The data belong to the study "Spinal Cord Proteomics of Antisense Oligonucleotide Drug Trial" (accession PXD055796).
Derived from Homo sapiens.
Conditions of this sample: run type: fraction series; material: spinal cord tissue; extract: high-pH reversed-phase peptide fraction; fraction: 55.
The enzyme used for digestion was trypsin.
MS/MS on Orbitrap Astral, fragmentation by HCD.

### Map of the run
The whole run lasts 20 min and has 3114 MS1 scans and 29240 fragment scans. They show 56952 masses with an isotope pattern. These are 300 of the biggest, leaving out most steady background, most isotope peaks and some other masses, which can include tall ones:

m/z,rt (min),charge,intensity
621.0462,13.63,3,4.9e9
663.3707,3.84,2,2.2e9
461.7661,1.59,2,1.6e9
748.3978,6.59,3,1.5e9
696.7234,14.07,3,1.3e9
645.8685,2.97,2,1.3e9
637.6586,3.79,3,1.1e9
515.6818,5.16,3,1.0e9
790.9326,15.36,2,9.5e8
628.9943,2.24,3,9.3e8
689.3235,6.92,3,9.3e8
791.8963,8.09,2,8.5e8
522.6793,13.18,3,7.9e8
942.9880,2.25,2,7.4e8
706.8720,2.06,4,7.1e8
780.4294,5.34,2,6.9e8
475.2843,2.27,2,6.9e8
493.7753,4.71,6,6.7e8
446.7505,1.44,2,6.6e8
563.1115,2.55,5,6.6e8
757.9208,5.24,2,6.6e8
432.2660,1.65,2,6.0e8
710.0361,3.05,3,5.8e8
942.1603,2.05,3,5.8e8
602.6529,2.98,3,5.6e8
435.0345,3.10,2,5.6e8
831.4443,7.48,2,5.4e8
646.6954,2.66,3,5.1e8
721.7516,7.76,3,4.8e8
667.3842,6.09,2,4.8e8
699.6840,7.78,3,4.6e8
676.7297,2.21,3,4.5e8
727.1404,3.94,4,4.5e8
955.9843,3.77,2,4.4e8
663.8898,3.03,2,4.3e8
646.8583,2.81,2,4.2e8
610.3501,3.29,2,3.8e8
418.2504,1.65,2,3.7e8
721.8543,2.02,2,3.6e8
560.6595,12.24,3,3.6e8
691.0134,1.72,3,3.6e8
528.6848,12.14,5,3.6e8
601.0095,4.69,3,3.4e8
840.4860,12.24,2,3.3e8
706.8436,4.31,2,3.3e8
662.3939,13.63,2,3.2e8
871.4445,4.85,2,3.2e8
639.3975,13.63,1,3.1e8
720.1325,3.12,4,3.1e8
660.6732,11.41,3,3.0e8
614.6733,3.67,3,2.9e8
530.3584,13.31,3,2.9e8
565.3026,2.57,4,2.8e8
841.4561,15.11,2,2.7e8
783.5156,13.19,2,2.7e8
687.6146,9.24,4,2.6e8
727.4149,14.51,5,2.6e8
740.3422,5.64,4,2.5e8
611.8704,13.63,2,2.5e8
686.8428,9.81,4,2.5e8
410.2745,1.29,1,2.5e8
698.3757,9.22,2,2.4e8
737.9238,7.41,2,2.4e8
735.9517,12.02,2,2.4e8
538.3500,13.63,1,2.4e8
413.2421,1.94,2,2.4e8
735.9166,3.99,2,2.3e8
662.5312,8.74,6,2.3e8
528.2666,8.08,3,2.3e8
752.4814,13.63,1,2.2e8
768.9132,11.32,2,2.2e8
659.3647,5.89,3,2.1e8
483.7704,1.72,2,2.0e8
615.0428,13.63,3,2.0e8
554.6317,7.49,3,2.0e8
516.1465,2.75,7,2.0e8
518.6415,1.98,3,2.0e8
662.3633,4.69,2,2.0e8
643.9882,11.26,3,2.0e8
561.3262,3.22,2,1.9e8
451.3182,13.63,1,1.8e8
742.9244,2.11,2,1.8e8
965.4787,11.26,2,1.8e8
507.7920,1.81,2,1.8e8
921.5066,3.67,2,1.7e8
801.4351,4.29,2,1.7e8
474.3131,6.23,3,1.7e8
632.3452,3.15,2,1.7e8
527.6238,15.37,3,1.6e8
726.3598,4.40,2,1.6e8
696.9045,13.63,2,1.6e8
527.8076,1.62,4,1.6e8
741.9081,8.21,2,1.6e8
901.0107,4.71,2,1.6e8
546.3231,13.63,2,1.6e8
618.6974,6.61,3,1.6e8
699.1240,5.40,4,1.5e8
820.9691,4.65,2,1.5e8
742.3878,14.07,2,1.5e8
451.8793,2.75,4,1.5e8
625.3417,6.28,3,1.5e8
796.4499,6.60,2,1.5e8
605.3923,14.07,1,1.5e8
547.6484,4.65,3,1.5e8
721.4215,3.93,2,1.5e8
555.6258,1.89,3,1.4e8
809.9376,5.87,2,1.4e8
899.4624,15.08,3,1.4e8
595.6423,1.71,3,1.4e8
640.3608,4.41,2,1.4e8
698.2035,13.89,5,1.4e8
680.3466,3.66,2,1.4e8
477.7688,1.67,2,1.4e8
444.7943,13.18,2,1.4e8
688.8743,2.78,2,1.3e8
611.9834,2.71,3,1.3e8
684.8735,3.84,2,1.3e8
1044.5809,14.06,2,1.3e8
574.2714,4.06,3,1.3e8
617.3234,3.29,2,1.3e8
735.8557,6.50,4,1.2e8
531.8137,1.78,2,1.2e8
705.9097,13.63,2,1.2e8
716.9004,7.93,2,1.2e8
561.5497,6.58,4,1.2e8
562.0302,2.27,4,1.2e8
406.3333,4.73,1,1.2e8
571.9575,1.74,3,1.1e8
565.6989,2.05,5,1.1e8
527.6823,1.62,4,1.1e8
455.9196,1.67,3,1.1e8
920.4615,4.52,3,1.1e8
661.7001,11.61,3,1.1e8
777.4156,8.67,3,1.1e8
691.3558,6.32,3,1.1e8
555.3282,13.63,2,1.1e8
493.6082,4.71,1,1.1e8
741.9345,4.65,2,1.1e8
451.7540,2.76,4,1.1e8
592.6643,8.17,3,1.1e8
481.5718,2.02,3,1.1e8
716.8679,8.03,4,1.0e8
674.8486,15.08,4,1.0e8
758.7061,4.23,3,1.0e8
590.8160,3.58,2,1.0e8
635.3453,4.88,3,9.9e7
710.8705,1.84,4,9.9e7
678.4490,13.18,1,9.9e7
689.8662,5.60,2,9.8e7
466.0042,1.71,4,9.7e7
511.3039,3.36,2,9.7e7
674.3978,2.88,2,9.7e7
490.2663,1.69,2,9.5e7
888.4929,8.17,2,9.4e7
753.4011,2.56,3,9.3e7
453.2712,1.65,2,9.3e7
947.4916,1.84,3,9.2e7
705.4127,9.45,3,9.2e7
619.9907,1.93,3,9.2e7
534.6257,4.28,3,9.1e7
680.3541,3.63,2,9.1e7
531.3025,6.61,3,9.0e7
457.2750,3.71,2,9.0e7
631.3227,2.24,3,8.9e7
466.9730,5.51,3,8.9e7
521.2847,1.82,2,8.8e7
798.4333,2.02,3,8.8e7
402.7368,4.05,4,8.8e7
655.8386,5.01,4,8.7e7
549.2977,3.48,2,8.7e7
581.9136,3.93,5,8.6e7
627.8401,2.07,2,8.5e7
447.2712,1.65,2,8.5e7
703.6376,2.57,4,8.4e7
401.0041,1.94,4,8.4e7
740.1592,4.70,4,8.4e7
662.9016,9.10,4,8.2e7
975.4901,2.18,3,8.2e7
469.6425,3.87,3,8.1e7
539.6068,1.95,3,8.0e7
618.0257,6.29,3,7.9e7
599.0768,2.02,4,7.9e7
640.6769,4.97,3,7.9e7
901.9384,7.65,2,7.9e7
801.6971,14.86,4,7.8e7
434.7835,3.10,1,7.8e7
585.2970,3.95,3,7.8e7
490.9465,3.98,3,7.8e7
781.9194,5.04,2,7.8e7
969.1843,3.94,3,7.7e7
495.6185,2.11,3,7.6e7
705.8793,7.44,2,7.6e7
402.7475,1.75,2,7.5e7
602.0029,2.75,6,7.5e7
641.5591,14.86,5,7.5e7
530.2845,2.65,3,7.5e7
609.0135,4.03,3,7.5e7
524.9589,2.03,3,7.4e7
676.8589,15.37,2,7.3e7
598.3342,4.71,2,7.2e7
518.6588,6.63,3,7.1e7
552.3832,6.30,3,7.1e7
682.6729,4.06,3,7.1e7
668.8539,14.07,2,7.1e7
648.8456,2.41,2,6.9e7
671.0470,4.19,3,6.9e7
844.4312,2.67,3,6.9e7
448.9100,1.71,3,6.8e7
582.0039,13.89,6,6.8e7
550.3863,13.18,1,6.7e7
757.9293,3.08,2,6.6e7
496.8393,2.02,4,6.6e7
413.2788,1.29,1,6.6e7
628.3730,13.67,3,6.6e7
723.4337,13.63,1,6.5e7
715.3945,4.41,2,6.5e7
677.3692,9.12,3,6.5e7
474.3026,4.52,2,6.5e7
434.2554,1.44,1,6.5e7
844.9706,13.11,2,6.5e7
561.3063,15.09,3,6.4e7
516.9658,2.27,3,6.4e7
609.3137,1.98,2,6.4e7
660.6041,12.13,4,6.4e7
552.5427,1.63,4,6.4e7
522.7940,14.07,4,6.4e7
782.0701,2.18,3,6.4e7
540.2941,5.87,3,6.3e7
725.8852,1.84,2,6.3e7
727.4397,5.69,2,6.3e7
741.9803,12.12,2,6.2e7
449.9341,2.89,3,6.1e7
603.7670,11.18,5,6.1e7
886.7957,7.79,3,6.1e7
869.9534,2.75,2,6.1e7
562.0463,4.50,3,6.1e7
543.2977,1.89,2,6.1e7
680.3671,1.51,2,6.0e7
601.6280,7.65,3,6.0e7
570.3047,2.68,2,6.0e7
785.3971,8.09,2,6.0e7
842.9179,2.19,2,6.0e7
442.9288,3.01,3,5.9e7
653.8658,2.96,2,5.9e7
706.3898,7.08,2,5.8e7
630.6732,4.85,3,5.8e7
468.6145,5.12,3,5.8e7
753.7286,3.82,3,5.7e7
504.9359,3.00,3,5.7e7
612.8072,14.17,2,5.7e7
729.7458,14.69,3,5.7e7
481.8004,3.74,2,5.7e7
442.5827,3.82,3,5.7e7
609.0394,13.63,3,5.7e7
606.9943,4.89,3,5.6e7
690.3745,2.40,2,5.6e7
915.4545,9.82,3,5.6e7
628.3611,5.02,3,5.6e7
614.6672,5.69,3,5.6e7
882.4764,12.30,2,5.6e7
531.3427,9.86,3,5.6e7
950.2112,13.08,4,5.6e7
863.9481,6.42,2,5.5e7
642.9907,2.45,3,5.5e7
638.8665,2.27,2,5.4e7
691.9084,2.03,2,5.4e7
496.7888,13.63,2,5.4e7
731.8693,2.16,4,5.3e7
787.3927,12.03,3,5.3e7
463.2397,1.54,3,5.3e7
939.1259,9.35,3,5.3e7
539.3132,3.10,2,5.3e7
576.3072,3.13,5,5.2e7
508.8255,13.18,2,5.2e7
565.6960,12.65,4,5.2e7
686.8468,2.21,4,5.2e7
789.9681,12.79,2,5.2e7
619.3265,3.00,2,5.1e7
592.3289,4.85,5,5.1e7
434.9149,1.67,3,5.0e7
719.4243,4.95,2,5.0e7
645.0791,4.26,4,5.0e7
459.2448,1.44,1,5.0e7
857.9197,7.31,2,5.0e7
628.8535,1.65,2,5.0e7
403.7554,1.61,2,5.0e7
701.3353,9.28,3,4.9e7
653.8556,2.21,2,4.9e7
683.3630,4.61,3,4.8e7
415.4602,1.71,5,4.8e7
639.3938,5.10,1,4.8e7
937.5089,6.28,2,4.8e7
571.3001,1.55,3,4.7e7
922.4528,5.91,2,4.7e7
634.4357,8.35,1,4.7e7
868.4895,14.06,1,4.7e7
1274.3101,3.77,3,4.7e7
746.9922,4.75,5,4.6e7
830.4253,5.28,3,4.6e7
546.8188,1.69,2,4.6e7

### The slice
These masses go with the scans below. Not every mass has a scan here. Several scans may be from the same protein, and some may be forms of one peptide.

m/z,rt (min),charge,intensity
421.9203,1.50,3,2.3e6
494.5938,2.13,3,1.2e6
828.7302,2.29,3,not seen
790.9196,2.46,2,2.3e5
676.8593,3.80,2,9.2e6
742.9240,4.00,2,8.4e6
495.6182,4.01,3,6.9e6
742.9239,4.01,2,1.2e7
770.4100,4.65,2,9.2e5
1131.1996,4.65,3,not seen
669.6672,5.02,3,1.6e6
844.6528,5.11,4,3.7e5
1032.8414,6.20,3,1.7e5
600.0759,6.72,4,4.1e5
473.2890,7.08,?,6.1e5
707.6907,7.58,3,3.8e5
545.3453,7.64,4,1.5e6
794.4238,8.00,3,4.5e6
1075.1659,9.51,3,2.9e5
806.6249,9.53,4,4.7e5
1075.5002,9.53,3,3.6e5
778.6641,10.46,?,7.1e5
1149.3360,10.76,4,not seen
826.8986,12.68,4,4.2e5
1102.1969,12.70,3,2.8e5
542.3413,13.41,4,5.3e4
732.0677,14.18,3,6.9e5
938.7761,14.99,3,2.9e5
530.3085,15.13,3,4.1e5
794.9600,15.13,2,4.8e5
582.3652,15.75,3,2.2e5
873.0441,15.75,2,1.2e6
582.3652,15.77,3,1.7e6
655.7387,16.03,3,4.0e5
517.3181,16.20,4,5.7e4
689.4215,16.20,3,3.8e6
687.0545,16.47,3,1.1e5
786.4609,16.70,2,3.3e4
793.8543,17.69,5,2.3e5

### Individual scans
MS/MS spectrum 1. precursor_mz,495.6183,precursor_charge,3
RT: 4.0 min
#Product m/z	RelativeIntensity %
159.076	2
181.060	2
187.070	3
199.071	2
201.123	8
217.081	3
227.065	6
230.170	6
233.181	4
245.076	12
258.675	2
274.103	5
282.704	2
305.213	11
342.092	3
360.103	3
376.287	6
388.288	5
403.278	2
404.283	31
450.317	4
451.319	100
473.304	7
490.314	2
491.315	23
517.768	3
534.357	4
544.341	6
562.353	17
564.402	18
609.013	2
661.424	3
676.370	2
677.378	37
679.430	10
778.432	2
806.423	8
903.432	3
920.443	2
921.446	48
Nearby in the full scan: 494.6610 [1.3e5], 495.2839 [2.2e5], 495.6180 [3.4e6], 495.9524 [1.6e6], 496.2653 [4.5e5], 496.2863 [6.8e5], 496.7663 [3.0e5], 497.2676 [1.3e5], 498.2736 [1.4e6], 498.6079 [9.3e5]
Interpreted peaks: 451.319 is y1 +K[TMTpro]; 564.402 is y2 +L; 282.704 is y2++; 679.430 is y3 +D; 404.283 is b1 +[TMTpro]-V; 491.315 is b2 +S; 562.353 is b3 +A; 677.378 is b4 +D; 806.423 is b5 +E; 921.446 is b6 +D; 661.424 is y3-H2O; 473.304 is b2-H2O; 544.341 is b3-H2O; 903.432 is b6-H2O; 376.287 is a1; 534.357 is a3; 159.076 is SA internal; 187.070 is AD internal; 217.081 is DE-CO internal; 227.065 is DE-H2O internal; 245.076 is DE internal; 274.103 is SAD internal; 342.092 is DED-H2O internal; 360.103 is DED internal; 305.213 is cleaved tag
Proposed peptide: [TMTpro]-VSADEDLK[TMTpro], 0.98

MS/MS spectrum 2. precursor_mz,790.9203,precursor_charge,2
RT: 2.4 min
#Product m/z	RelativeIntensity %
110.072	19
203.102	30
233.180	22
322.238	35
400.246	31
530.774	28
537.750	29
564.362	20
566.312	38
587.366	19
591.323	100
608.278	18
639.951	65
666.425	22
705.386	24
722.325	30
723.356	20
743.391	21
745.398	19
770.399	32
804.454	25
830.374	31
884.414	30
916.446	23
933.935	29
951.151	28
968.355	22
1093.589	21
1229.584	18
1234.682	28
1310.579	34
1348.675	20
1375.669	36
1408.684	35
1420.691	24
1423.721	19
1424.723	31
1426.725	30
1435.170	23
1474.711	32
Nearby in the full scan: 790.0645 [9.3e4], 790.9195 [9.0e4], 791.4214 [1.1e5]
Interpreted peaks: 591.323 is y5; 705.386 is b4; 804.454 is b5 +V; 916.446 is y9-NH3
Proposed peptide: [TMTpro]-QNTGVADGYPVR, 0.50

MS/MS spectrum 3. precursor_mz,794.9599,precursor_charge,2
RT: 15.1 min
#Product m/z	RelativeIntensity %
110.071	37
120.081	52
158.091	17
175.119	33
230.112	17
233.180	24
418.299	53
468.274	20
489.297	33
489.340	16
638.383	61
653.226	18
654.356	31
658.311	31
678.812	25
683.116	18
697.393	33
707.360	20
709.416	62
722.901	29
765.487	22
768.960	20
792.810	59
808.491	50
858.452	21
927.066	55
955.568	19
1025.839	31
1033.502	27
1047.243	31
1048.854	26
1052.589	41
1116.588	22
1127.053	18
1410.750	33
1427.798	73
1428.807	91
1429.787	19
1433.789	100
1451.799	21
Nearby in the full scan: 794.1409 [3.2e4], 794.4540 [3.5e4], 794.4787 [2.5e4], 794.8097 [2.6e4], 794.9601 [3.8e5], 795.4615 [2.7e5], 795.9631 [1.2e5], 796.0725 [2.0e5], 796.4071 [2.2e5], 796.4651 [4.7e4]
Interpreted peaks: 175.119 is y1 +R; 468.274 is b1 +[TMTpro]-Y; 638.383 is b3 +GL; 709.416 is b4 +A; 808.491 is b5 +V; 955.568 is b6 +F; 158.091 is y1-NH3; 120.081 is imm F
Proposed peptide: [TMTpro]-YGLAVFQAFLR, 0.99

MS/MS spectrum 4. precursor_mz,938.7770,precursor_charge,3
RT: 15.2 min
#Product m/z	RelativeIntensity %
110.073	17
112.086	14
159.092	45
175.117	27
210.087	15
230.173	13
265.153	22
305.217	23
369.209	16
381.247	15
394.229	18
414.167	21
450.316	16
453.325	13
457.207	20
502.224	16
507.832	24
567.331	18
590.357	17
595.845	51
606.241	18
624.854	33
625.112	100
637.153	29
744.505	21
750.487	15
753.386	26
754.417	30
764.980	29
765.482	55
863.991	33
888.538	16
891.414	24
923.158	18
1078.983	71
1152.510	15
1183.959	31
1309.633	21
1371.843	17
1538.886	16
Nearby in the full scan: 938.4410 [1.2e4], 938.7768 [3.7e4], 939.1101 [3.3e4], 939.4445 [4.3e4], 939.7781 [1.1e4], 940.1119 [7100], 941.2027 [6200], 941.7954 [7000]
Interpreted peaks: none
Proposed peptide: no confident match

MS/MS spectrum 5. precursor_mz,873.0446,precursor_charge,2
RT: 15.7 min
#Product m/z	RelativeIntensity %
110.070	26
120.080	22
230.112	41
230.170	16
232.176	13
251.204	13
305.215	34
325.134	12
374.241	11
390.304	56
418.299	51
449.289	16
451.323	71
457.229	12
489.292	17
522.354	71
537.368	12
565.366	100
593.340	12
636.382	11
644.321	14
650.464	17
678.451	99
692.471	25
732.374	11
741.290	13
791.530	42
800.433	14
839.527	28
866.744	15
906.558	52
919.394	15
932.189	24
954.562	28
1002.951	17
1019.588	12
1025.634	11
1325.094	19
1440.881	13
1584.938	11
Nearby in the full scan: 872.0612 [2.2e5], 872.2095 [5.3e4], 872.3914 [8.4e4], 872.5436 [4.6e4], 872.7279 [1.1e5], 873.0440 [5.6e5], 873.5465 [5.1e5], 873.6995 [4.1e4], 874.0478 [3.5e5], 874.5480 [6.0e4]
Interpreted peaks: 451.323 is y1 +K[TMTpro]; 522.354 is y2 +A; 692.471 is y4 +GL; 839.527 is y5 +F; 954.562 is y6 +D; 418.299 is b1 +[TMTpro]-L; 565.366 is b2 +F; 678.451 is b3 +L; 791.530 is b4 +I; 906.558 is b5 +D; 390.304 is a1; 537.368 is a2; 650.464 is a3; 374.241 is FLI internal; 120.080 is imm F; 305.215 is cleaved tag
Proposed peptide: [TMTpro]-LFLIDFGLAK[TMTpro], 0.99

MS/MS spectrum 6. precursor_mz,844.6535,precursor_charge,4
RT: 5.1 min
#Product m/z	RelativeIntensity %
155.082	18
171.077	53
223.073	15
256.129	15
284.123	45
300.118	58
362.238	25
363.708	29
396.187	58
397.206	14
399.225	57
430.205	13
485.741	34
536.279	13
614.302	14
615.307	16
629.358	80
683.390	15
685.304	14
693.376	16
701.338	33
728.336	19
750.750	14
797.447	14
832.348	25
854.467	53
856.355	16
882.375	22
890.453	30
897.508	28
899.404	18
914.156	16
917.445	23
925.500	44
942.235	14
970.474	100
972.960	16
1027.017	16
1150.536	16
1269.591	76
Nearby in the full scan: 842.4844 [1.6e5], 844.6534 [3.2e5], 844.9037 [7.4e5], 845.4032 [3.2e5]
Interpreted peaks: 614.302 is y6; 701.338 is y7 +S; 970.474 is y10 +P[Oxidation]GV; 485.741 is y10++; 1269.591 is y13 +P[Oxidation]GE; 728.336 is y15++ +GE; 362.238 is b1 +[TMTpro]-G; 629.358 is b4 +PP[Oxidation]G; 797.447 is b6 +PA; 854.467 is b7 +G; 925.500 is b8 +A; 897.508 is a8; 155.082 is GP internal; 171.077 is P[Oxidation]G internal; 284.123 is PGE internal; 300.118 is GEP[Oxidation] internal; 396.187 is P[Oxidation]GPQ internal; 430.205 is PQGF internal
Proposed peptide: [TMTpro]-GPP[Oxidation]GPAGAP[Oxidation]GPQGFQGNPGEP[Oxidation]GEP[Oxidation]GVSGPMGPR, 0.20; alternatively [TMTpro]-GPP[Oxidation]GPAGAPGPQGFQGNP[Oxidation]GEP[Oxidation]GEP[Oxidation]GVSGPMGPR, 0.20
These differ only in where the modification sits.

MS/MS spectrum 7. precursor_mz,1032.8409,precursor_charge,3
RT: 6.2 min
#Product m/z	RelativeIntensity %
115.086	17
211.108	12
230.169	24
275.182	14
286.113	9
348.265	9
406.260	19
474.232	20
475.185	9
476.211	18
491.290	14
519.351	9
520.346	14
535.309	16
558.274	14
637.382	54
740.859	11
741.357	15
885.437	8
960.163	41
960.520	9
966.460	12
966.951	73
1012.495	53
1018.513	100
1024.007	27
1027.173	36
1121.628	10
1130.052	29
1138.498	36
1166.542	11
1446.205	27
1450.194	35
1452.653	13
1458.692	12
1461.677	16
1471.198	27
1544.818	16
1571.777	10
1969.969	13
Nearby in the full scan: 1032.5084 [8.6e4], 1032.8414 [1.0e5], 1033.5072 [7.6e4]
Interpreted peaks: 637.382 is y3 +GEK[TMTpro]; 406.260 is b1 +[TMTpro]-T; 519.351 is b2 +I; 1166.542 is b7; 1969.969 is y15-NH3
Proposed peptide: [TMTpro]-TIC[Carbamidomethyl]DWEGGREPPN[Deamidated]DPC[Carbamidomethyl]LRGEK[TMTpro] via the M+1 peak, 0.45

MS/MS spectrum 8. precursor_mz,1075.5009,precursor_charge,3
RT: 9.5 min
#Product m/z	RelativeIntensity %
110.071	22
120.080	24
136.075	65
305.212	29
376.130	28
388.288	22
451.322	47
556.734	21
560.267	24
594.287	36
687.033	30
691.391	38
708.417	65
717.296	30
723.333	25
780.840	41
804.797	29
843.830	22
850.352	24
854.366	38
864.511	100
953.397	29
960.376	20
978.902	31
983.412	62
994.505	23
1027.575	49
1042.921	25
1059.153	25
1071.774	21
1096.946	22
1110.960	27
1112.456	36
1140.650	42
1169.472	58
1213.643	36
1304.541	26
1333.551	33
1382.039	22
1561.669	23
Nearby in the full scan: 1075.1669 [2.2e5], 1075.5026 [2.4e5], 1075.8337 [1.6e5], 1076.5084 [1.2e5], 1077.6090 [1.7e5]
Interpreted peaks: 451.322 is y1 +K[TMTpro]; 708.417 is y3 +QE; 864.511 is y5 +GV; 1027.575 is y6 +Y; 1140.650 is y7 +L; 594.287 is b2 +[TMTpro]-C[Carbamidomethyl]E; 723.333 is b3 +E; 854.366 is b4 +M; 983.412 is b5 +E; 1112.456 is b6 +E; 1169.472 is b7 +G; 1561.669 is b10 +YTQ; 691.391 is y3-NH3; 376.130 is QC[Carbamidomethyl]S internal; 120.080 is imm F; 136.075 is imm Y; 305.212 is cleaved tag
Proposed peptide: [TMTpro]-C[Carbamidomethyl]EEMEEGYTQC[Carbamidomethyl]SQFLYGVQEK[TMTpro] via the M+1 peak, 0.99

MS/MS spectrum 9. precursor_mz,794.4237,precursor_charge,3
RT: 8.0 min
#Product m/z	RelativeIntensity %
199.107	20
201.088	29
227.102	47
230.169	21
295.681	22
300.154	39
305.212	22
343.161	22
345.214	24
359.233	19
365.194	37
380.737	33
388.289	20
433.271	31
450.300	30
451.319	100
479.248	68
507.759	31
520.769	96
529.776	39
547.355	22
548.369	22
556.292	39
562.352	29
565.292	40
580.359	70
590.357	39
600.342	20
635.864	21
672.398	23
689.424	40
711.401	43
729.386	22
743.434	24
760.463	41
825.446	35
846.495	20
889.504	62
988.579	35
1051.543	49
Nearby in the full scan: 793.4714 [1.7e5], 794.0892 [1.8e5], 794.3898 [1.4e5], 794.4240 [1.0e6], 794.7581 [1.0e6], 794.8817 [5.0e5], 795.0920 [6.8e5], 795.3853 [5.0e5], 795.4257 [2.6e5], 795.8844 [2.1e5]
Interpreted peaks: 451.319 is y1 +K[TMTpro]; 580.359 is y2 +E; 711.401 is y3 +M; 825.446 is y4 +N; 1051.543 is y6 +PE; 433.271 is b1 +[TMTpro]-Q; 590.357 is b2 +R[Deamidated]; 295.681 is b2++; 689.424 is b3 +V; 345.214 is b3++; 760.463 is b4 +A; 380.737 is b4++; 889.504 is b5 +E; 988.579 is b6 +V; 672.398 is b3-NH3; 743.434 is b4-NH3; 562.352 is a2; 199.107 is PE-CO internal; 201.088 is AE internal; 227.102 is PE internal; 300.154 is VAE internal; 343.161 is LND internal; 305.212 is cleaved tag
Proposed peptide: [TMTpro]-QR[Deamidated]VAEVLNDPENMEK[TMTpro], 0.90

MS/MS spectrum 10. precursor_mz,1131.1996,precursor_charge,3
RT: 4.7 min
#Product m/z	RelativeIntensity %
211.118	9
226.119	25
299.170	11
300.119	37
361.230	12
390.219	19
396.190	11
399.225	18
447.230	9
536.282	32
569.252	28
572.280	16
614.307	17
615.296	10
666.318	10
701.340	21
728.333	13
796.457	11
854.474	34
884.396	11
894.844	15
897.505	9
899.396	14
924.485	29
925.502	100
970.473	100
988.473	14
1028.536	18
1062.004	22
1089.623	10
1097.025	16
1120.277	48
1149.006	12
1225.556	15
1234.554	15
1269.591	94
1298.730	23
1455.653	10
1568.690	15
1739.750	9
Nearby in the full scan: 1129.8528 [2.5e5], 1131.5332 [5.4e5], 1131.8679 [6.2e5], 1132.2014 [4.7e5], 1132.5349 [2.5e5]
Interpreted peaks: 614.307 is y6; 701.340 is y7 +S; 970.473 is y10 +P[Oxidation]GV; 1269.591 is y13 +P[Oxidation]GE; 1455.653 is y15 +GE; 728.333 is y15++; 1568.690 is y16 +P[Oxidation]; 1739.750 is y18 +GN; 1149.006 is y23++; 854.474 is b7; 925.502 is b8 +A; 1225.556 is y25-NH3++; 897.505 is a8; 226.119 is PQ internal; 300.119 is P[Oxidation]GE internal; 396.190 is P[Oxidation]GPQ internal; 569.252 is P[Oxidation]GEP[Oxidation]GV internal
Proposed peptide: [TMTpro]-GPP[Oxidation]GPAGAP[Oxidation]GPQGFQGNP[Oxidation]GEP[Oxidation]GEP[Oxidation]GVSGPMGPR, 0.35

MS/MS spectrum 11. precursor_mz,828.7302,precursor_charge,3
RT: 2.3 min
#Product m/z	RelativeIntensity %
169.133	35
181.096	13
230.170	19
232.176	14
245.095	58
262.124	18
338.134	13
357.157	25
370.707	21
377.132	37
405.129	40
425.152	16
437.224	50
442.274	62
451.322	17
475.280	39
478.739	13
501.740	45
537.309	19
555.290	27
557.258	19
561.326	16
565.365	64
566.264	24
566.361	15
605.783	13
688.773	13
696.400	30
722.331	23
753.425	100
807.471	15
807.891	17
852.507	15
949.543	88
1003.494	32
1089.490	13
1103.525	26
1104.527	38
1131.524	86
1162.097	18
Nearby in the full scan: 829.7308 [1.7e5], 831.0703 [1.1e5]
Interpreted peaks: 451.322 is y1 +K[TMTpro]; 565.365 is y2 +N; 696.400 is y3 +M; 753.425 is y4 +G; 852.507 is y5 +V; 949.543 is y6 +P; 475.280 is y6++; 555.290 is y7++ +C[Carbamidomethyl]; 442.274 is b1 +[TMTpro]-H; 437.224 is b5++; 501.740 is b6++ +Q[Deamidated]; 1131.524 is b7 +E; 566.264 is b7++; 370.707 is b4-H2O++; 557.258 is b7-H2O++; 605.783 is b8-H2O++; 1103.525 is a7; 245.095 is PM[Oxidation] internal; 357.157 is C[Carbamidomethyl]PV internal; 405.129 is PM[Oxidation]C[Carbamidomethyl] internal
Proposed peptide: [TMTpro]-HSQTDQ[Deamidated]EPM[Oxidation]C[Carbamidomethyl]PVGMNK[TMTpro], 0.75; alternatively [TMTpro]-HSQTDQ[Deamidated]EP[Oxidation]MC[Carbamidomethyl]PVGMNK[TMTpro], 0.20
These differ only in where the modification sits.

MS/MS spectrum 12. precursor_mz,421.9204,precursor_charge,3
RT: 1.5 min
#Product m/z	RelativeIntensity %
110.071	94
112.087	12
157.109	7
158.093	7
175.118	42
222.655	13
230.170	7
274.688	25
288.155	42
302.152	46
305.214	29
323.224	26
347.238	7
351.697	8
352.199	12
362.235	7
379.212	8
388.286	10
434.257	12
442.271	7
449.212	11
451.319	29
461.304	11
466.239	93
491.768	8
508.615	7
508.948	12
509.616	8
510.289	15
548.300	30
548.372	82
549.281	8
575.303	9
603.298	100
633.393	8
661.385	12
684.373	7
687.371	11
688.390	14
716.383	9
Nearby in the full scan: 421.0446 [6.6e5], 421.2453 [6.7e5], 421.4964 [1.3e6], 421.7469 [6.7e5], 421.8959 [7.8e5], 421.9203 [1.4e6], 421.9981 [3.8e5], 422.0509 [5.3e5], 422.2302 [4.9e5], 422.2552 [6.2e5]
Interpreted peaks: 451.319 is y1 +K[TMTpro]; 548.372 is y2 +P; 274.688 is y2++; 466.239 is b4; 603.298 is b5 +H; 302.152 is b5++; 716.383 is b6 +I; 449.212 is b4-NH3; 575.303 is a5; 688.390 is a6; 110.071 is imm H; 112.087 is imm R-NH3; 305.214 is cleaved tag
Proposed peptide: RPPDHIPK[TMTpro], 0.95

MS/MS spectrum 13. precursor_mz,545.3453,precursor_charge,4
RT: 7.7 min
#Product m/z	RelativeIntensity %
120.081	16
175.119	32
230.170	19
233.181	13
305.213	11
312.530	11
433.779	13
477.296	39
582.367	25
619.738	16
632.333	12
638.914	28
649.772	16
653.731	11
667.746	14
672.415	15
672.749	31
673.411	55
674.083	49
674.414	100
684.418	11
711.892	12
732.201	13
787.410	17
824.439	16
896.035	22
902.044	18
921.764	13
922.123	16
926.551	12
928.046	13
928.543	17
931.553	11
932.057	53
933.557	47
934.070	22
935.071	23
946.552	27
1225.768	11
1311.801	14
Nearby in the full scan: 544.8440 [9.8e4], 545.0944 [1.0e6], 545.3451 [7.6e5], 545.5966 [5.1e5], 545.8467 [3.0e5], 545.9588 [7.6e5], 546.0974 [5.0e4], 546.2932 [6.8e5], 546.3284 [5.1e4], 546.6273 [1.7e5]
Interpreted peaks: 175.119 is y1 +R; 1311.801 is y8; 433.779 is b2++ +[TMTpro]-K[TMTpro]E; 477.296 is b3++ +S; 582.367 is b5++ +PL; 638.914 is b6++ +L; 120.081 is imm F; 305.213 is cleaved tag
Proposed peptide: [TMTpro]-K[TMTpro]ESPLLFK[TMTpro]FR via the M+1 peak, 0.98

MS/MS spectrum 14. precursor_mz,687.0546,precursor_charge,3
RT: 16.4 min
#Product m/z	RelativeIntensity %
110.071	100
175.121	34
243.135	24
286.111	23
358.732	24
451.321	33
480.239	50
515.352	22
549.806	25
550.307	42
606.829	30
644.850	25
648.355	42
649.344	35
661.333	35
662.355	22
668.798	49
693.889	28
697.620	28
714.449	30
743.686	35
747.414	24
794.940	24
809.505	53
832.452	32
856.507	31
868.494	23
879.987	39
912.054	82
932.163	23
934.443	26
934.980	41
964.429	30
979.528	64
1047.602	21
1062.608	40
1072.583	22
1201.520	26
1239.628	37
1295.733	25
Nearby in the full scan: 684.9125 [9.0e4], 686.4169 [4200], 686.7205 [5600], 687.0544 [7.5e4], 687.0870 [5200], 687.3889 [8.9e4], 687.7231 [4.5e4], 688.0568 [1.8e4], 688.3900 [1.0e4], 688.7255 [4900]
Interpreted peaks: 175.121 is y1 +R; 1062.608 is y10; 648.355 is b3 +[TMTpro]-IDD; 747.414 is b4 +V; 549.806 is b7++ +LHT; 1295.733 is y12-NH3; 110.071 is imm H
Proposed peptide: [TMTpro]-IDDVLHTLTGAMSLLR, 0.90

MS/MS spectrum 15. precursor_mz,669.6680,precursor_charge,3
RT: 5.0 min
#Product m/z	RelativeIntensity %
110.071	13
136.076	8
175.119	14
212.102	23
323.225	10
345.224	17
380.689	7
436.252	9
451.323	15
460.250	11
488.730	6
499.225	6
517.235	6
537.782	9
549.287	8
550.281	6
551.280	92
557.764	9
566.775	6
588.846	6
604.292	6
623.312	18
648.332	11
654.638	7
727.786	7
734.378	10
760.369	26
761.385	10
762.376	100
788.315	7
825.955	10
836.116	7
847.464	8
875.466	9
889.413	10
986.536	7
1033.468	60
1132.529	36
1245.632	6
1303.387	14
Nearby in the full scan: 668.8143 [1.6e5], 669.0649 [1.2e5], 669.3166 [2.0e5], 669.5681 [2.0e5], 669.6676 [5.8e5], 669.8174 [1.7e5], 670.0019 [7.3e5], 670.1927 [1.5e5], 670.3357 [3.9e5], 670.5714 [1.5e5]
Interpreted peaks: 175.119 is y1 +R; 345.224 is y3 +VA; 460.250 is y4 +D; 623.312 is y5 +Y; 760.369 is y6 +H; 380.689 is y6++; 889.413 is y7 +E; 488.730 is y8++ +S; 1033.468 is y9 +G; 517.235 is y9++; 1132.529 is y10 +V; 566.775 is y10++; 1245.632 is y11 +I; 436.252 is b1 +[TMTpro]-M; 551.280 is b2 +D; 648.332 is b3 +P; 762.376 is b4 +N; 875.466 is b5 +I; 557.764 is y10-H2O++; 734.378 is a4; 847.464 is a5; 212.102 is PN internal; 110.071 is imm H; 136.076 is imm Y
Proposed peptide: [TMTpro]-MDPNIVGSEHYDVAR, 0.99

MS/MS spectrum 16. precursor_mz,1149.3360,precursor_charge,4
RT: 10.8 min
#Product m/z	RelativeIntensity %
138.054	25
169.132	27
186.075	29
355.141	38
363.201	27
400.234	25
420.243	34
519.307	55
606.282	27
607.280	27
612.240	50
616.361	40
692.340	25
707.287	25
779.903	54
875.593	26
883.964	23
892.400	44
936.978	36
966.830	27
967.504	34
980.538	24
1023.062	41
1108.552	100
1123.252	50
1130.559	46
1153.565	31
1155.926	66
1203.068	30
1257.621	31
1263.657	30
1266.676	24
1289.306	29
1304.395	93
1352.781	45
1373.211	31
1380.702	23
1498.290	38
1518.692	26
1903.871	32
Interpreted peaks: 875.593 is y5; 1352.781 is y9; 1023.062 is y16++; 1373.211 is y22++; 420.243 is b1 +[TMTpro]-D; 519.307 is b2 +V; 616.361 is b3 +P; 1130.559 is b7; 355.141 is PPC[Carbamidomethyl] internal; 363.201 is PPPA internal; 612.240 is PPC[Carbamidomethyl]QE internal
Proposed peptide: [TMTpro]-DVPPC[Carbamidomethyl]QEPPPAQDLSPC[Carbamidomethyl]QDLPAGQEPLPHQDPLLTK[TMTpro] via the M+1 peak, 0.60

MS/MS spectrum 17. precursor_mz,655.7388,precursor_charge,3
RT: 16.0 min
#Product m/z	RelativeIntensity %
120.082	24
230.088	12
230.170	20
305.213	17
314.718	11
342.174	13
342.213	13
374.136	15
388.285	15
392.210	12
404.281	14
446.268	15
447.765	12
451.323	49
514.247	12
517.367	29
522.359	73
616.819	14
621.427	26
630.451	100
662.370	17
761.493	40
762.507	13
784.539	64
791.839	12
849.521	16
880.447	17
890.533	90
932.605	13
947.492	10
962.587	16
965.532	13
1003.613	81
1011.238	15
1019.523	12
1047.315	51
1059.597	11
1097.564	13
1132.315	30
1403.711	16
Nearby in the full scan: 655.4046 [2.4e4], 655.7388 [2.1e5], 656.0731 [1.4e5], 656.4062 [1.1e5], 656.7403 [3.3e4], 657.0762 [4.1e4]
Interpreted peaks: 451.323 is y1 +K[TMTpro]; 522.359 is y2 +A; 621.427 is y3 +V; 849.521 is y5 +NN; 962.587 is y6 +I; 404.281 is b1 +[TMTpro]-V; 517.367 is b2 +L; 630.451 is b3 +I; 761.493 is b4 +M; 890.533 is b5 +E; 1003.613 is b6 +L; 305.213 is cleaved tag
Proposed peptide: [TMTpro]-VLIMELINNVAK[TMTpro], 0.99

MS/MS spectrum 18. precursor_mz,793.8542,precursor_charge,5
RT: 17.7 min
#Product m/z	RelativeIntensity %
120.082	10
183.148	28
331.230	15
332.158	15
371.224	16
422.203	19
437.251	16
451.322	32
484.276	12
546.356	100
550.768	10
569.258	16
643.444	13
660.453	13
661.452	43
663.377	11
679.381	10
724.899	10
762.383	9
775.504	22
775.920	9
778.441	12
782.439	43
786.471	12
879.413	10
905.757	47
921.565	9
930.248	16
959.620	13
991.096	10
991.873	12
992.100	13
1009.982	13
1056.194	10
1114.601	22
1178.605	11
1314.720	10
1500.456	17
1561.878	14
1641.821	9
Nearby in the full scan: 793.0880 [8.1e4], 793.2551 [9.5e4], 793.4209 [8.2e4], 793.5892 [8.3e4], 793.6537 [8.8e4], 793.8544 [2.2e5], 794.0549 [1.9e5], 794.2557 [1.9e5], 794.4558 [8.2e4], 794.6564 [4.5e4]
Interpreted peaks: 451.322 is y1 +K[TMTpro]; 661.452 is y3 +PL; 331.230 is y3++; 775.504 is y4 +N; 959.620 is y6 +LA; 991.096 is y16++; 546.356 is b2 +[TMTpro]-LQ; 1114.601 is b8; 1314.720 is b10 +LS; 643.444 is y3-H2O; 332.158 is SPF internal; 569.258 is PPSGTE internal; 120.082 is imm F
Proposed peptide: [TMTpro]-LQPPSGTELSPFSPIQPPAAITQVMLLANPLK[TMTpro] via the M+1 peak, 0.90

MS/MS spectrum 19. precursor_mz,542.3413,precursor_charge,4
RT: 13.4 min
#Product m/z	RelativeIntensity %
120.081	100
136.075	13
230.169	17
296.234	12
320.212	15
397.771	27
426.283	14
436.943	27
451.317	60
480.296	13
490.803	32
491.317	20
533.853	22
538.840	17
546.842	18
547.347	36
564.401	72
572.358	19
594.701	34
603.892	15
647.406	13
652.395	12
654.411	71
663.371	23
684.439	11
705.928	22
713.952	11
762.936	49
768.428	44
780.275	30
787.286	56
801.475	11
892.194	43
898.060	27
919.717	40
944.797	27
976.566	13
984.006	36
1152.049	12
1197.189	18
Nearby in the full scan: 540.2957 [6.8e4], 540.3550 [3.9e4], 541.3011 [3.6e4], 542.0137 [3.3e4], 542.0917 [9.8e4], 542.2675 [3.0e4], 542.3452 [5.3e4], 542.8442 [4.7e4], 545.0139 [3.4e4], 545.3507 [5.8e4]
Interpreted peaks: 451.317 is y1 +K[TMTpro]; 564.401 is y2 +L; 480.296 is y5++ +TFF; 397.771 is b2++ +[TMTpro]-GK[TMTpro]; 426.283 is b3++ +G; 490.803 is b4++ +E; 547.347 is b5++ +L; 603.892 is b6++ +L; 654.411 is b7++ +T; 801.475 is b9++ +FF; 538.840 is b5-NH3++; 120.081 is imm F
Proposed peptide: [TMTpro]-GK[TMTpro]GELLTFFLK[TMTpro] via the M+1 peak, 0.99

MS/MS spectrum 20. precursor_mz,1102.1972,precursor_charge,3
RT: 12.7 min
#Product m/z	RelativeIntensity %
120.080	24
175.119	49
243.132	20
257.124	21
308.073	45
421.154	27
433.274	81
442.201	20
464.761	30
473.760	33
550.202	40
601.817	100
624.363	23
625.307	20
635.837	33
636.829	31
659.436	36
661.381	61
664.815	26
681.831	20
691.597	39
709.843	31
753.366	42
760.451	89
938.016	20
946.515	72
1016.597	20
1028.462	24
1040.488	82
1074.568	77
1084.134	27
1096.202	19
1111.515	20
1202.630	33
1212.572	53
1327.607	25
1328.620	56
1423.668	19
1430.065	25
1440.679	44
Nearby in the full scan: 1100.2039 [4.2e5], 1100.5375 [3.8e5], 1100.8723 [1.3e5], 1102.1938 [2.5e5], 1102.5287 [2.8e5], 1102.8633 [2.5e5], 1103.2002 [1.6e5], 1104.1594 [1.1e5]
Interpreted peaks: 175.119 is y1 +R; 625.307 is y5; 753.366 is y6 +Q; 1040.488 is y9 +GTE; 1111.515 is y10 +A; 1212.572 is y11 +T; 1327.607 is y12 +D; 1440.679 is y13 +L; 433.274 is b1 +[TMTpro]-Q; 661.381 is b3 +VE; 760.451 is b4 +V; 946.515 is b6 +DA; 1074.568 is b7 +Q; 1202.630 is b8 +Q; 1423.668 is y13-NH3; 1096.202 is parent-H2O+++; 243.132 is LE internal; 257.124 is QQ internal; 308.073 is C[Carbamidomethyl]M[Oxidation] internal; 421.154 is C[Carbamidomethyl]M[Oxidation]L internal; 550.202 is C[Carbamidomethyl]M[Oxidation]LE internal; 120.080 is imm F
Proposed peptide: [TMTpro]-QVEVDAQQC[Carbamidomethyl]M[Oxidation]LEILDTAGTEQFTAMR, 0.99

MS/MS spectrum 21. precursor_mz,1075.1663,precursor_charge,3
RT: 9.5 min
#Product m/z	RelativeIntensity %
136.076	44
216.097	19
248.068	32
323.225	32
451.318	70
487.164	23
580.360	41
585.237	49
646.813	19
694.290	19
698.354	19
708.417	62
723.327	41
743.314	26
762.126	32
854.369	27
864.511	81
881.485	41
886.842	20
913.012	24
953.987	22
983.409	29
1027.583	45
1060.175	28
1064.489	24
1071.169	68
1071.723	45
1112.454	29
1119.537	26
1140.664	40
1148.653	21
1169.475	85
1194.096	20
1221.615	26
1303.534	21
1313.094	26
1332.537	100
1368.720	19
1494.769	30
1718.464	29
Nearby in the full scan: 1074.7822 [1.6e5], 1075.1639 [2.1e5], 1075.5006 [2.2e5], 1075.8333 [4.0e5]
Interpreted peaks: 451.318 is y1 +K[TMTpro]; 580.360 is y2 +E; 708.417 is y3 +Q; 864.511 is y5 +GV; 1027.583 is y6 +Y; 1140.664 is y7 +L; 723.327 is b3 +[TMTpro]-C[Carbamidomethyl]EE; 854.369 is b4 +M; 983.409 is b5 +E; 1112.454 is b6 +E; 1169.475 is b7 +G; 1332.537 is b8 +Y; 216.097 is SQ internal; 248.068 is C[Carbamidomethyl]S internal; 136.076 is imm Y
Proposed peptide: [TMTpro]-C[Carbamidomethyl]EEMEEGYTQC[Carbamidomethyl]SQFLYGVQEK[TMTpro], 0.99

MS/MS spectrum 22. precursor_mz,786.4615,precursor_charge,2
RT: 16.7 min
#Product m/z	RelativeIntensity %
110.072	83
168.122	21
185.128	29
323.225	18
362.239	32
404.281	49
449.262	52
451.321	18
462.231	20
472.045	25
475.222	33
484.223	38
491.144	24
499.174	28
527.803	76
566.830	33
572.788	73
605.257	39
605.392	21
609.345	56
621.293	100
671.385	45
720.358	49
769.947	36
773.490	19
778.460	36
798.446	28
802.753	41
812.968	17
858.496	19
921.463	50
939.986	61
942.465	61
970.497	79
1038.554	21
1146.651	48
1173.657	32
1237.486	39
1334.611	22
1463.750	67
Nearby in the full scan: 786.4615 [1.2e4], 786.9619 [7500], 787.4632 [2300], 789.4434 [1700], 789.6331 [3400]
Interpreted peaks: none
Proposed peptide: no reliable match

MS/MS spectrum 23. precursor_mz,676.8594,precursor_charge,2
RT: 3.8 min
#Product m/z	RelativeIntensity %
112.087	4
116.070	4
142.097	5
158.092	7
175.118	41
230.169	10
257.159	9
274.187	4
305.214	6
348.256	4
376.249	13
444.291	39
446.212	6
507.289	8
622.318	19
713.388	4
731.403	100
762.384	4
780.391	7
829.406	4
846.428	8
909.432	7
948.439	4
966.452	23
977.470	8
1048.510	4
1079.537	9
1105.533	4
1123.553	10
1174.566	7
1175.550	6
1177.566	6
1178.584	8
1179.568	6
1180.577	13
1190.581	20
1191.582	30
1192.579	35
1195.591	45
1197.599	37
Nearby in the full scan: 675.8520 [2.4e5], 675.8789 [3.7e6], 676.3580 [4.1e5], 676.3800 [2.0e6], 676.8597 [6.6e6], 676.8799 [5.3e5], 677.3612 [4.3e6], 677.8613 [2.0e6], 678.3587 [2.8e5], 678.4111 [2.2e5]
Interpreted peaks: 175.118 is y1 +R; 274.187 is y2 +V; 444.291 is y4 +GL; 731.403 is y7 +GTE; 846.428 is y8 +D; 977.470 is y9 +M; 376.249 is b1 +[TMTpro]-A; 507.289 is b2 +M; 622.318 is b3 +D; 780.391 is b5 +GT; 909.432 is b6 +E; 966.452 is b7 +G; 1079.537 is b8 +L; 158.092 is y1-NH3; 257.159 is y2-NH3; 713.388 is y7-H2O; 829.406 is y8-NH3; 762.384 is b5-H2O; 948.439 is b7-H2O; 348.256 is a1; 112.087 is imm R-NH3; 305.214 is cleaved tag
Proposed peptide: [TMTpro]-AMDGTEGLVR, 0.99

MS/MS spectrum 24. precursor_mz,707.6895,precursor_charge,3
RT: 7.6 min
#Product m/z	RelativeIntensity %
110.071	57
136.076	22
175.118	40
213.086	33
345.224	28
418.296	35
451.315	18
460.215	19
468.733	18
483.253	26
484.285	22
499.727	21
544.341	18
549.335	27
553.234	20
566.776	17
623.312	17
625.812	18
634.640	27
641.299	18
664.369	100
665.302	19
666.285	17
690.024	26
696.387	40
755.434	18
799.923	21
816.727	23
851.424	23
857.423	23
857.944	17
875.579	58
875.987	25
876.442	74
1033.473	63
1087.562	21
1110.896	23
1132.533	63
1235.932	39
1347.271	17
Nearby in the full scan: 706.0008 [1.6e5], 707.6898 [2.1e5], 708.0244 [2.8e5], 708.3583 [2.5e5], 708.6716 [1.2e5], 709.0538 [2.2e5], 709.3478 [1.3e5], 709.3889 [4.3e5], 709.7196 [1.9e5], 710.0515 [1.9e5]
Compared with scan 15, this peptide measures about 114.06 Da heavier. Shared peaks include that scan's y1, y3, y5, y9, y10 and y10++. Shifted by that mass: scan 15's b4 to 876.442 (b5 here).
Interpreted peaks: 175.118 is y1 +R; 345.224 is y3 +VA; 623.312 is y5 +YD; 1033.473 is y9; 1132.533 is y10 +V; 566.776 is y10++; 418.296 is b1 +[TMTpro]-I; 549.335 is b2 +M; 664.369 is b3 +D; 876.442 is b5 +PN[Deamidated]; 213.086 is DP internal; 110.071 is imm H; 136.076 is imm Y
Proposed peptide: [TMTpro]-IMDPN[Deamidated]IVGSEHYDVAR, 0.95

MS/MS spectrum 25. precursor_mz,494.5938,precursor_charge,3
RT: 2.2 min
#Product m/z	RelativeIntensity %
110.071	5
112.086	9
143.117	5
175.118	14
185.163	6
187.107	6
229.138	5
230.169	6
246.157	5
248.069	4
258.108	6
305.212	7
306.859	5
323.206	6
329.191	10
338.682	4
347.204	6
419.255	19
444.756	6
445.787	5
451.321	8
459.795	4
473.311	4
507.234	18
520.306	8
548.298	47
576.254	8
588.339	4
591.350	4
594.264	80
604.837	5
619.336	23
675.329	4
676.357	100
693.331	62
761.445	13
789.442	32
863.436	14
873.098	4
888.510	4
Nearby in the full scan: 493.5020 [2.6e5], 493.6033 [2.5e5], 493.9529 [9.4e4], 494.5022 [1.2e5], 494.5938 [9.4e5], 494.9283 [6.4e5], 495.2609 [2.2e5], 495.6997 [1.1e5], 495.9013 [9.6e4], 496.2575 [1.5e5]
Interpreted peaks: 175.118 is y1 +R; 246.157 is y2 +A; 347.204 is y3 +T; 507.234 is y4 +C[Carbamidomethyl]; 594.264 is y5 +S; 693.331 is y6 +V; 863.436 is y8 +GI; 419.255 is b1 +[TMTpro]-N; 548.298 is b2 +E; 619.336 is b3 +A; 676.357 is b4 +G; 789.442 is b5 +I; 888.510 is b6 +V; 329.191 is y3-H2O; 576.254 is y5-H2O; 675.329 is y6-H2O; 520.306 is a2; 761.445 is a5; 187.107 is VS internal; 248.069 is SC[Carbamidomethyl] internal; 258.108 is EAG internal; 112.086 is imm R-NH3; 305.212 is cleaved tag
Proposed peptide: [TMTpro]-NEAGIVSC[Carbamidomethyl]TAR, 0.99

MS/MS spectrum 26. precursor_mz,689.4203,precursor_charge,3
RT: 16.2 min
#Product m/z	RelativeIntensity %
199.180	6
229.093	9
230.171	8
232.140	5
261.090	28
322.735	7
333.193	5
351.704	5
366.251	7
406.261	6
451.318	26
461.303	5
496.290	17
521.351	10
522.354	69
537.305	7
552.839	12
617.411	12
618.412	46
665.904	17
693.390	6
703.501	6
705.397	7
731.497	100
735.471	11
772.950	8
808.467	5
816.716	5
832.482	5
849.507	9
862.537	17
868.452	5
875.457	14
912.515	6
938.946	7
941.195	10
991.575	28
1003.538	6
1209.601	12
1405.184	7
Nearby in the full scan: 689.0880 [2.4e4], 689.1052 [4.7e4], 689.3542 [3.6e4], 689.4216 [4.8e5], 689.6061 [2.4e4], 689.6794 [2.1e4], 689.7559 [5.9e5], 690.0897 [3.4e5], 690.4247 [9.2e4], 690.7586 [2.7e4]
Compared with scan 17, this peptide measures about 101.04 Da heavier. Shared peaks include scan 17's y1, y2 and y5. Moved by the same mass: that scan's b2 to 618.412 (b3 here), b3 to 731.497 (b4 here), b4 to 862.537 (b5 here), b5 to 991.575 (b6 here).
Interpreted peaks: 451.318 is y1 +K[TMTpro]; 522.354 is y2 +A; 735.471 is y4 +NV; 849.507 is y5 +N; 406.261 is b1 +[TMTpro]-T; 618.412 is b3 +VL; 731.497 is b4 +I; 862.537 is b5 +M; 991.575 is b6 +E; 832.482 is y5-NH3; 772.950 is y11-NH3++; 703.501 is a4; 229.093 is NN internal; 261.090 is ME internal
Proposed peptide: [TMTpro]-TVLIMELINNVAK[TMTpro], 0.99

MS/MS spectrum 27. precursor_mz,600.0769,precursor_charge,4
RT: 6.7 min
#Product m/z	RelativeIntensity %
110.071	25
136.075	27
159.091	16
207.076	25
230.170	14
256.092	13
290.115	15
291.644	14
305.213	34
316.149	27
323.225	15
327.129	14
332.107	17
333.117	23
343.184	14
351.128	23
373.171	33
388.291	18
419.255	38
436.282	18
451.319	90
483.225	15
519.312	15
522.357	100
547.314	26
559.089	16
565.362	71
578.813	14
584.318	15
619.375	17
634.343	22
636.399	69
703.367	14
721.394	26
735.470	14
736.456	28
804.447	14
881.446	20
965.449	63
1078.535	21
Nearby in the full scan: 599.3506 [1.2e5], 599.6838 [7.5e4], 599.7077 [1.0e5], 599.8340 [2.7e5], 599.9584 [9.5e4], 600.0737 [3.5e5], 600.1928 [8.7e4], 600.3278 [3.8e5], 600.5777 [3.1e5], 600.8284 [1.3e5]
Interpreted peaks: 451.319 is y1 +K[TMTpro]; 565.362 is y2 +N; 636.399 is y3 +A; 735.470 is y4 +V; 419.255 is b1 +[TMTpro]-N; 547.314 is b2 +Q; 634.343 is b3 +S; 721.394 is b4 +S; 965.449 is b6 +ED; 1078.535 is b7 +I; 881.446 is b13++; 619.375 is y3-NH3; 703.367 is b4-H2O; 519.312 is a2; 332.107 is SED internal; 305.213 is cleaved tag
Proposed peptide: [TMTpro]-NQSSEDILRDAQ[Deamidated]VANK[TMTpro], 0.75; alternatively [TMTpro]-NQSSEDILRDAQVANK[TMTpro] via the M+1 peak, 0.10
Deamidation and a 13C precursor both add about 1 Da.

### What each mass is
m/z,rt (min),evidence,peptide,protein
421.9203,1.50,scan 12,RPPDHIPK[TMTpro],AFDN
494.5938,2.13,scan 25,[TMTpro]-NEAGIVSC[Carbamidomethyl]TAR,PALLD (or a close relative)
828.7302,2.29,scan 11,[TMTpro]-HSQTDQ[Deamidated]EPM[Oxidation]C[Carbamidomethyl]PVGMNK[TMTpro] (site uncertain),COL4A2
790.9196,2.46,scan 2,[TMTpro]-QNTGVADGYPVR (uncertain),"PALLD, if the peptide is right"
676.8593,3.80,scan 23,[TMTpro]-AMDGTEGLVR,ATP5F1B
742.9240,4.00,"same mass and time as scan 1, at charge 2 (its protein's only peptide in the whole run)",[TMTpro]-VSADEDLK[TMTpro],SNX6 (rests on one peptide)
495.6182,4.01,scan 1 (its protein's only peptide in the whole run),[TMTpro]-VSADEDLK[TMTpro],SNX6 (rests on one peptide)
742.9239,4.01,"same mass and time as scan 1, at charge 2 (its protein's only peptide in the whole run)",[TMTpro]-VSADEDLK[TMTpro],SNX6 (rests on one peptide)
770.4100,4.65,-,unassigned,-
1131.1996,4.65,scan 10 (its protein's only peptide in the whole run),[TMTpro]-GPP[Oxidation]GPAGAP[Oxidation]GPQGFQGNP[Oxidation]GEP[Oxidation]GEP[Oxidation]GVSGPMGPR (only a guess),"COL2A1, if the peptide is right (rests on one peptide)"
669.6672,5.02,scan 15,[TMTpro]-MDPNIVGSEHYDVAR,ATP5F1B
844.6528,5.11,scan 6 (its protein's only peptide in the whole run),[TMTpro]-GPP[Oxidation]GPAGAP[Oxidation]GPQGFQGNPGEP[Oxidation]GEP[Oxidation]GVSGPMGPR (only a guess),"COL2A1, if the peptide is right (rests on one peptide)"
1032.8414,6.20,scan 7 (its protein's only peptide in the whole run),[TMTpro]-TIC[Carbamidomethyl]DWEGGREPPN[Deamidated]DPC[Carbamidomethyl]LRGEK[TMTpro] via the M+1 peak (only a guess),"CYFIP2, if the peptide is right (rests on one peptide)"
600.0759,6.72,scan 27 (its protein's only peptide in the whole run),[TMTpro]-NQSSEDILRDAQ[Deamidated]VANK[TMTpro] (uncertain),TP53BP2 (rests on one peptide)
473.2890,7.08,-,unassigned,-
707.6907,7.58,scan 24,[TMTpro]-IMDPN[Deamidated]IVGSEHYDVAR,ATP5F1B
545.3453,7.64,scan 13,[TMTpro]-K[TMTpro]ESPLLFK[TMTpro]FR via the M+1 peak,MSN
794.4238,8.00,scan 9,[TMTpro]-QR[Deamidated]VAEVLNDPENMEK[TMTpro],KLC1
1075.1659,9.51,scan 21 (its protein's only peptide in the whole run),[TMTpro]-C[Carbamidomethyl]EEMEEGYTQC[Carbamidomethyl]SQFLYGVQEK[TMTpro],TP53BP2 (rests on one peptide)
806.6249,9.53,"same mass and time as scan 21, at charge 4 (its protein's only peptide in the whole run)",[TMTpro]-C[Carbamidomethyl]EEMEEGYTQC[Carbamidomethyl]SQFLYGVQEK[TMTpro],TP53BP2 (rests on one peptide)
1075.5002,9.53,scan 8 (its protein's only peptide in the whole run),[TMTpro]-C[Carbamidomethyl]EEMEEGYTQC[Carbamidomethyl]SQFLYGVQEK[TMTpro] via the M+1 peak,TP53BP2 (rests on one peptide)
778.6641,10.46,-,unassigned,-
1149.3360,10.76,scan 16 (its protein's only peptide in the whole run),[TMTpro]-DVPPC[Carbamidomethyl]QEPPPAQDLSPC[Carbamidomethyl]QDLPAGQEPLPHQDPLLTK[TMTpro] via the M+1 peak (uncertain),"RGS3, if the peptide is right (rests on one peptide)"
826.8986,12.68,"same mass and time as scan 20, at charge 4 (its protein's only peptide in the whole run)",[TMTpro]-QVEVDAQQC[Carbamidomethyl]M[Oxidation]LEILDTAGTEQFTAMR,RAP1B (or a close relative) (rests on one peptide)
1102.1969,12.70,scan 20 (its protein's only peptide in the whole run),[TMTpro]-QVEVDAQQC[Carbamidomethyl]M[Oxidation]LEILDTAGTEQFTAMR,RAP1B (or a close relative) (rests on one peptide)
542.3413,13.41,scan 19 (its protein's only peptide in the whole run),[TMTpro]-GK[TMTpro]GELLTFFLK[TMTpro] via the M+1 peak,ADCY3 (rests on one peptide)
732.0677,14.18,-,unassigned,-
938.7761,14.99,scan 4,unassigned,-
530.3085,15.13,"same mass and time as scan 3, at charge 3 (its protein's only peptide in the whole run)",[TMTpro]-YGLAVFQAFLR,RGS3 (rests on one peptide)
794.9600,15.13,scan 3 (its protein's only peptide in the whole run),[TMTpro]-YGLAVFQAFLR,RGS3 (rests on one peptide)
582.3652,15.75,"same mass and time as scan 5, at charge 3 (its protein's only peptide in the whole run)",[TMTpro]-LFLIDFGLAK[TMTpro],CSNK1A1L (or a close relative) (rests on one peptide)
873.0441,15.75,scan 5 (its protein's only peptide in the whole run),[TMTpro]-LFLIDFGLAK[TMTpro],CSNK1A1L (or a close relative) (rests on one peptide)
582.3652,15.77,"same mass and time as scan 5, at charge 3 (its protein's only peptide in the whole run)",[TMTpro]-LFLIDFGLAK[TMTpro],CSNK1A1L (or a close relative) (rests on one peptide)
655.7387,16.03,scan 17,[TMTpro]-VLIMELINNVAK[TMTpro],ATP5F1B
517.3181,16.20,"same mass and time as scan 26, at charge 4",[TMTpro]-TVLIMELINNVAK[TMTpro],ATP5F1B
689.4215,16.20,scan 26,[TMTpro]-TVLIMELINNVAK[TMTpro],ATP5F1B
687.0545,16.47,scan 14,[TMTpro]-IDDVLHTLTGAMSLLR,AFDN
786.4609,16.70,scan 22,unassigned,-
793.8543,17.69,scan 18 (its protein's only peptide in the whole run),[TMTpro]-LQPPSGTELSPFSPIQPPAAITQVMLLANPLK[TMTpro] via the M+1 peak,GGA3 (rests on one peptide)

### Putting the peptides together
- Scans 8, 21 and 27: 2 peptides of Apoptosis-stimulating of p53 protein 2 (TP53BP2, Q13625). These scans cover residues 478-493 and 1033-1053 of its 1128 residues.
- Scans 12 and 14: 2 peptides of Afadin (AFDN, P55196). These scans cover residues 346-353 and 759-774 of its 1824 residues.
- Scans 15, 17, 23, 24 and 26: 5 peptides of ATP synthase F(1) complex subunit beta, mitochondrial (ATP5F1B, P06576). These scans cover residues 112-121, 213-225 and 407-422 of its 529 residues.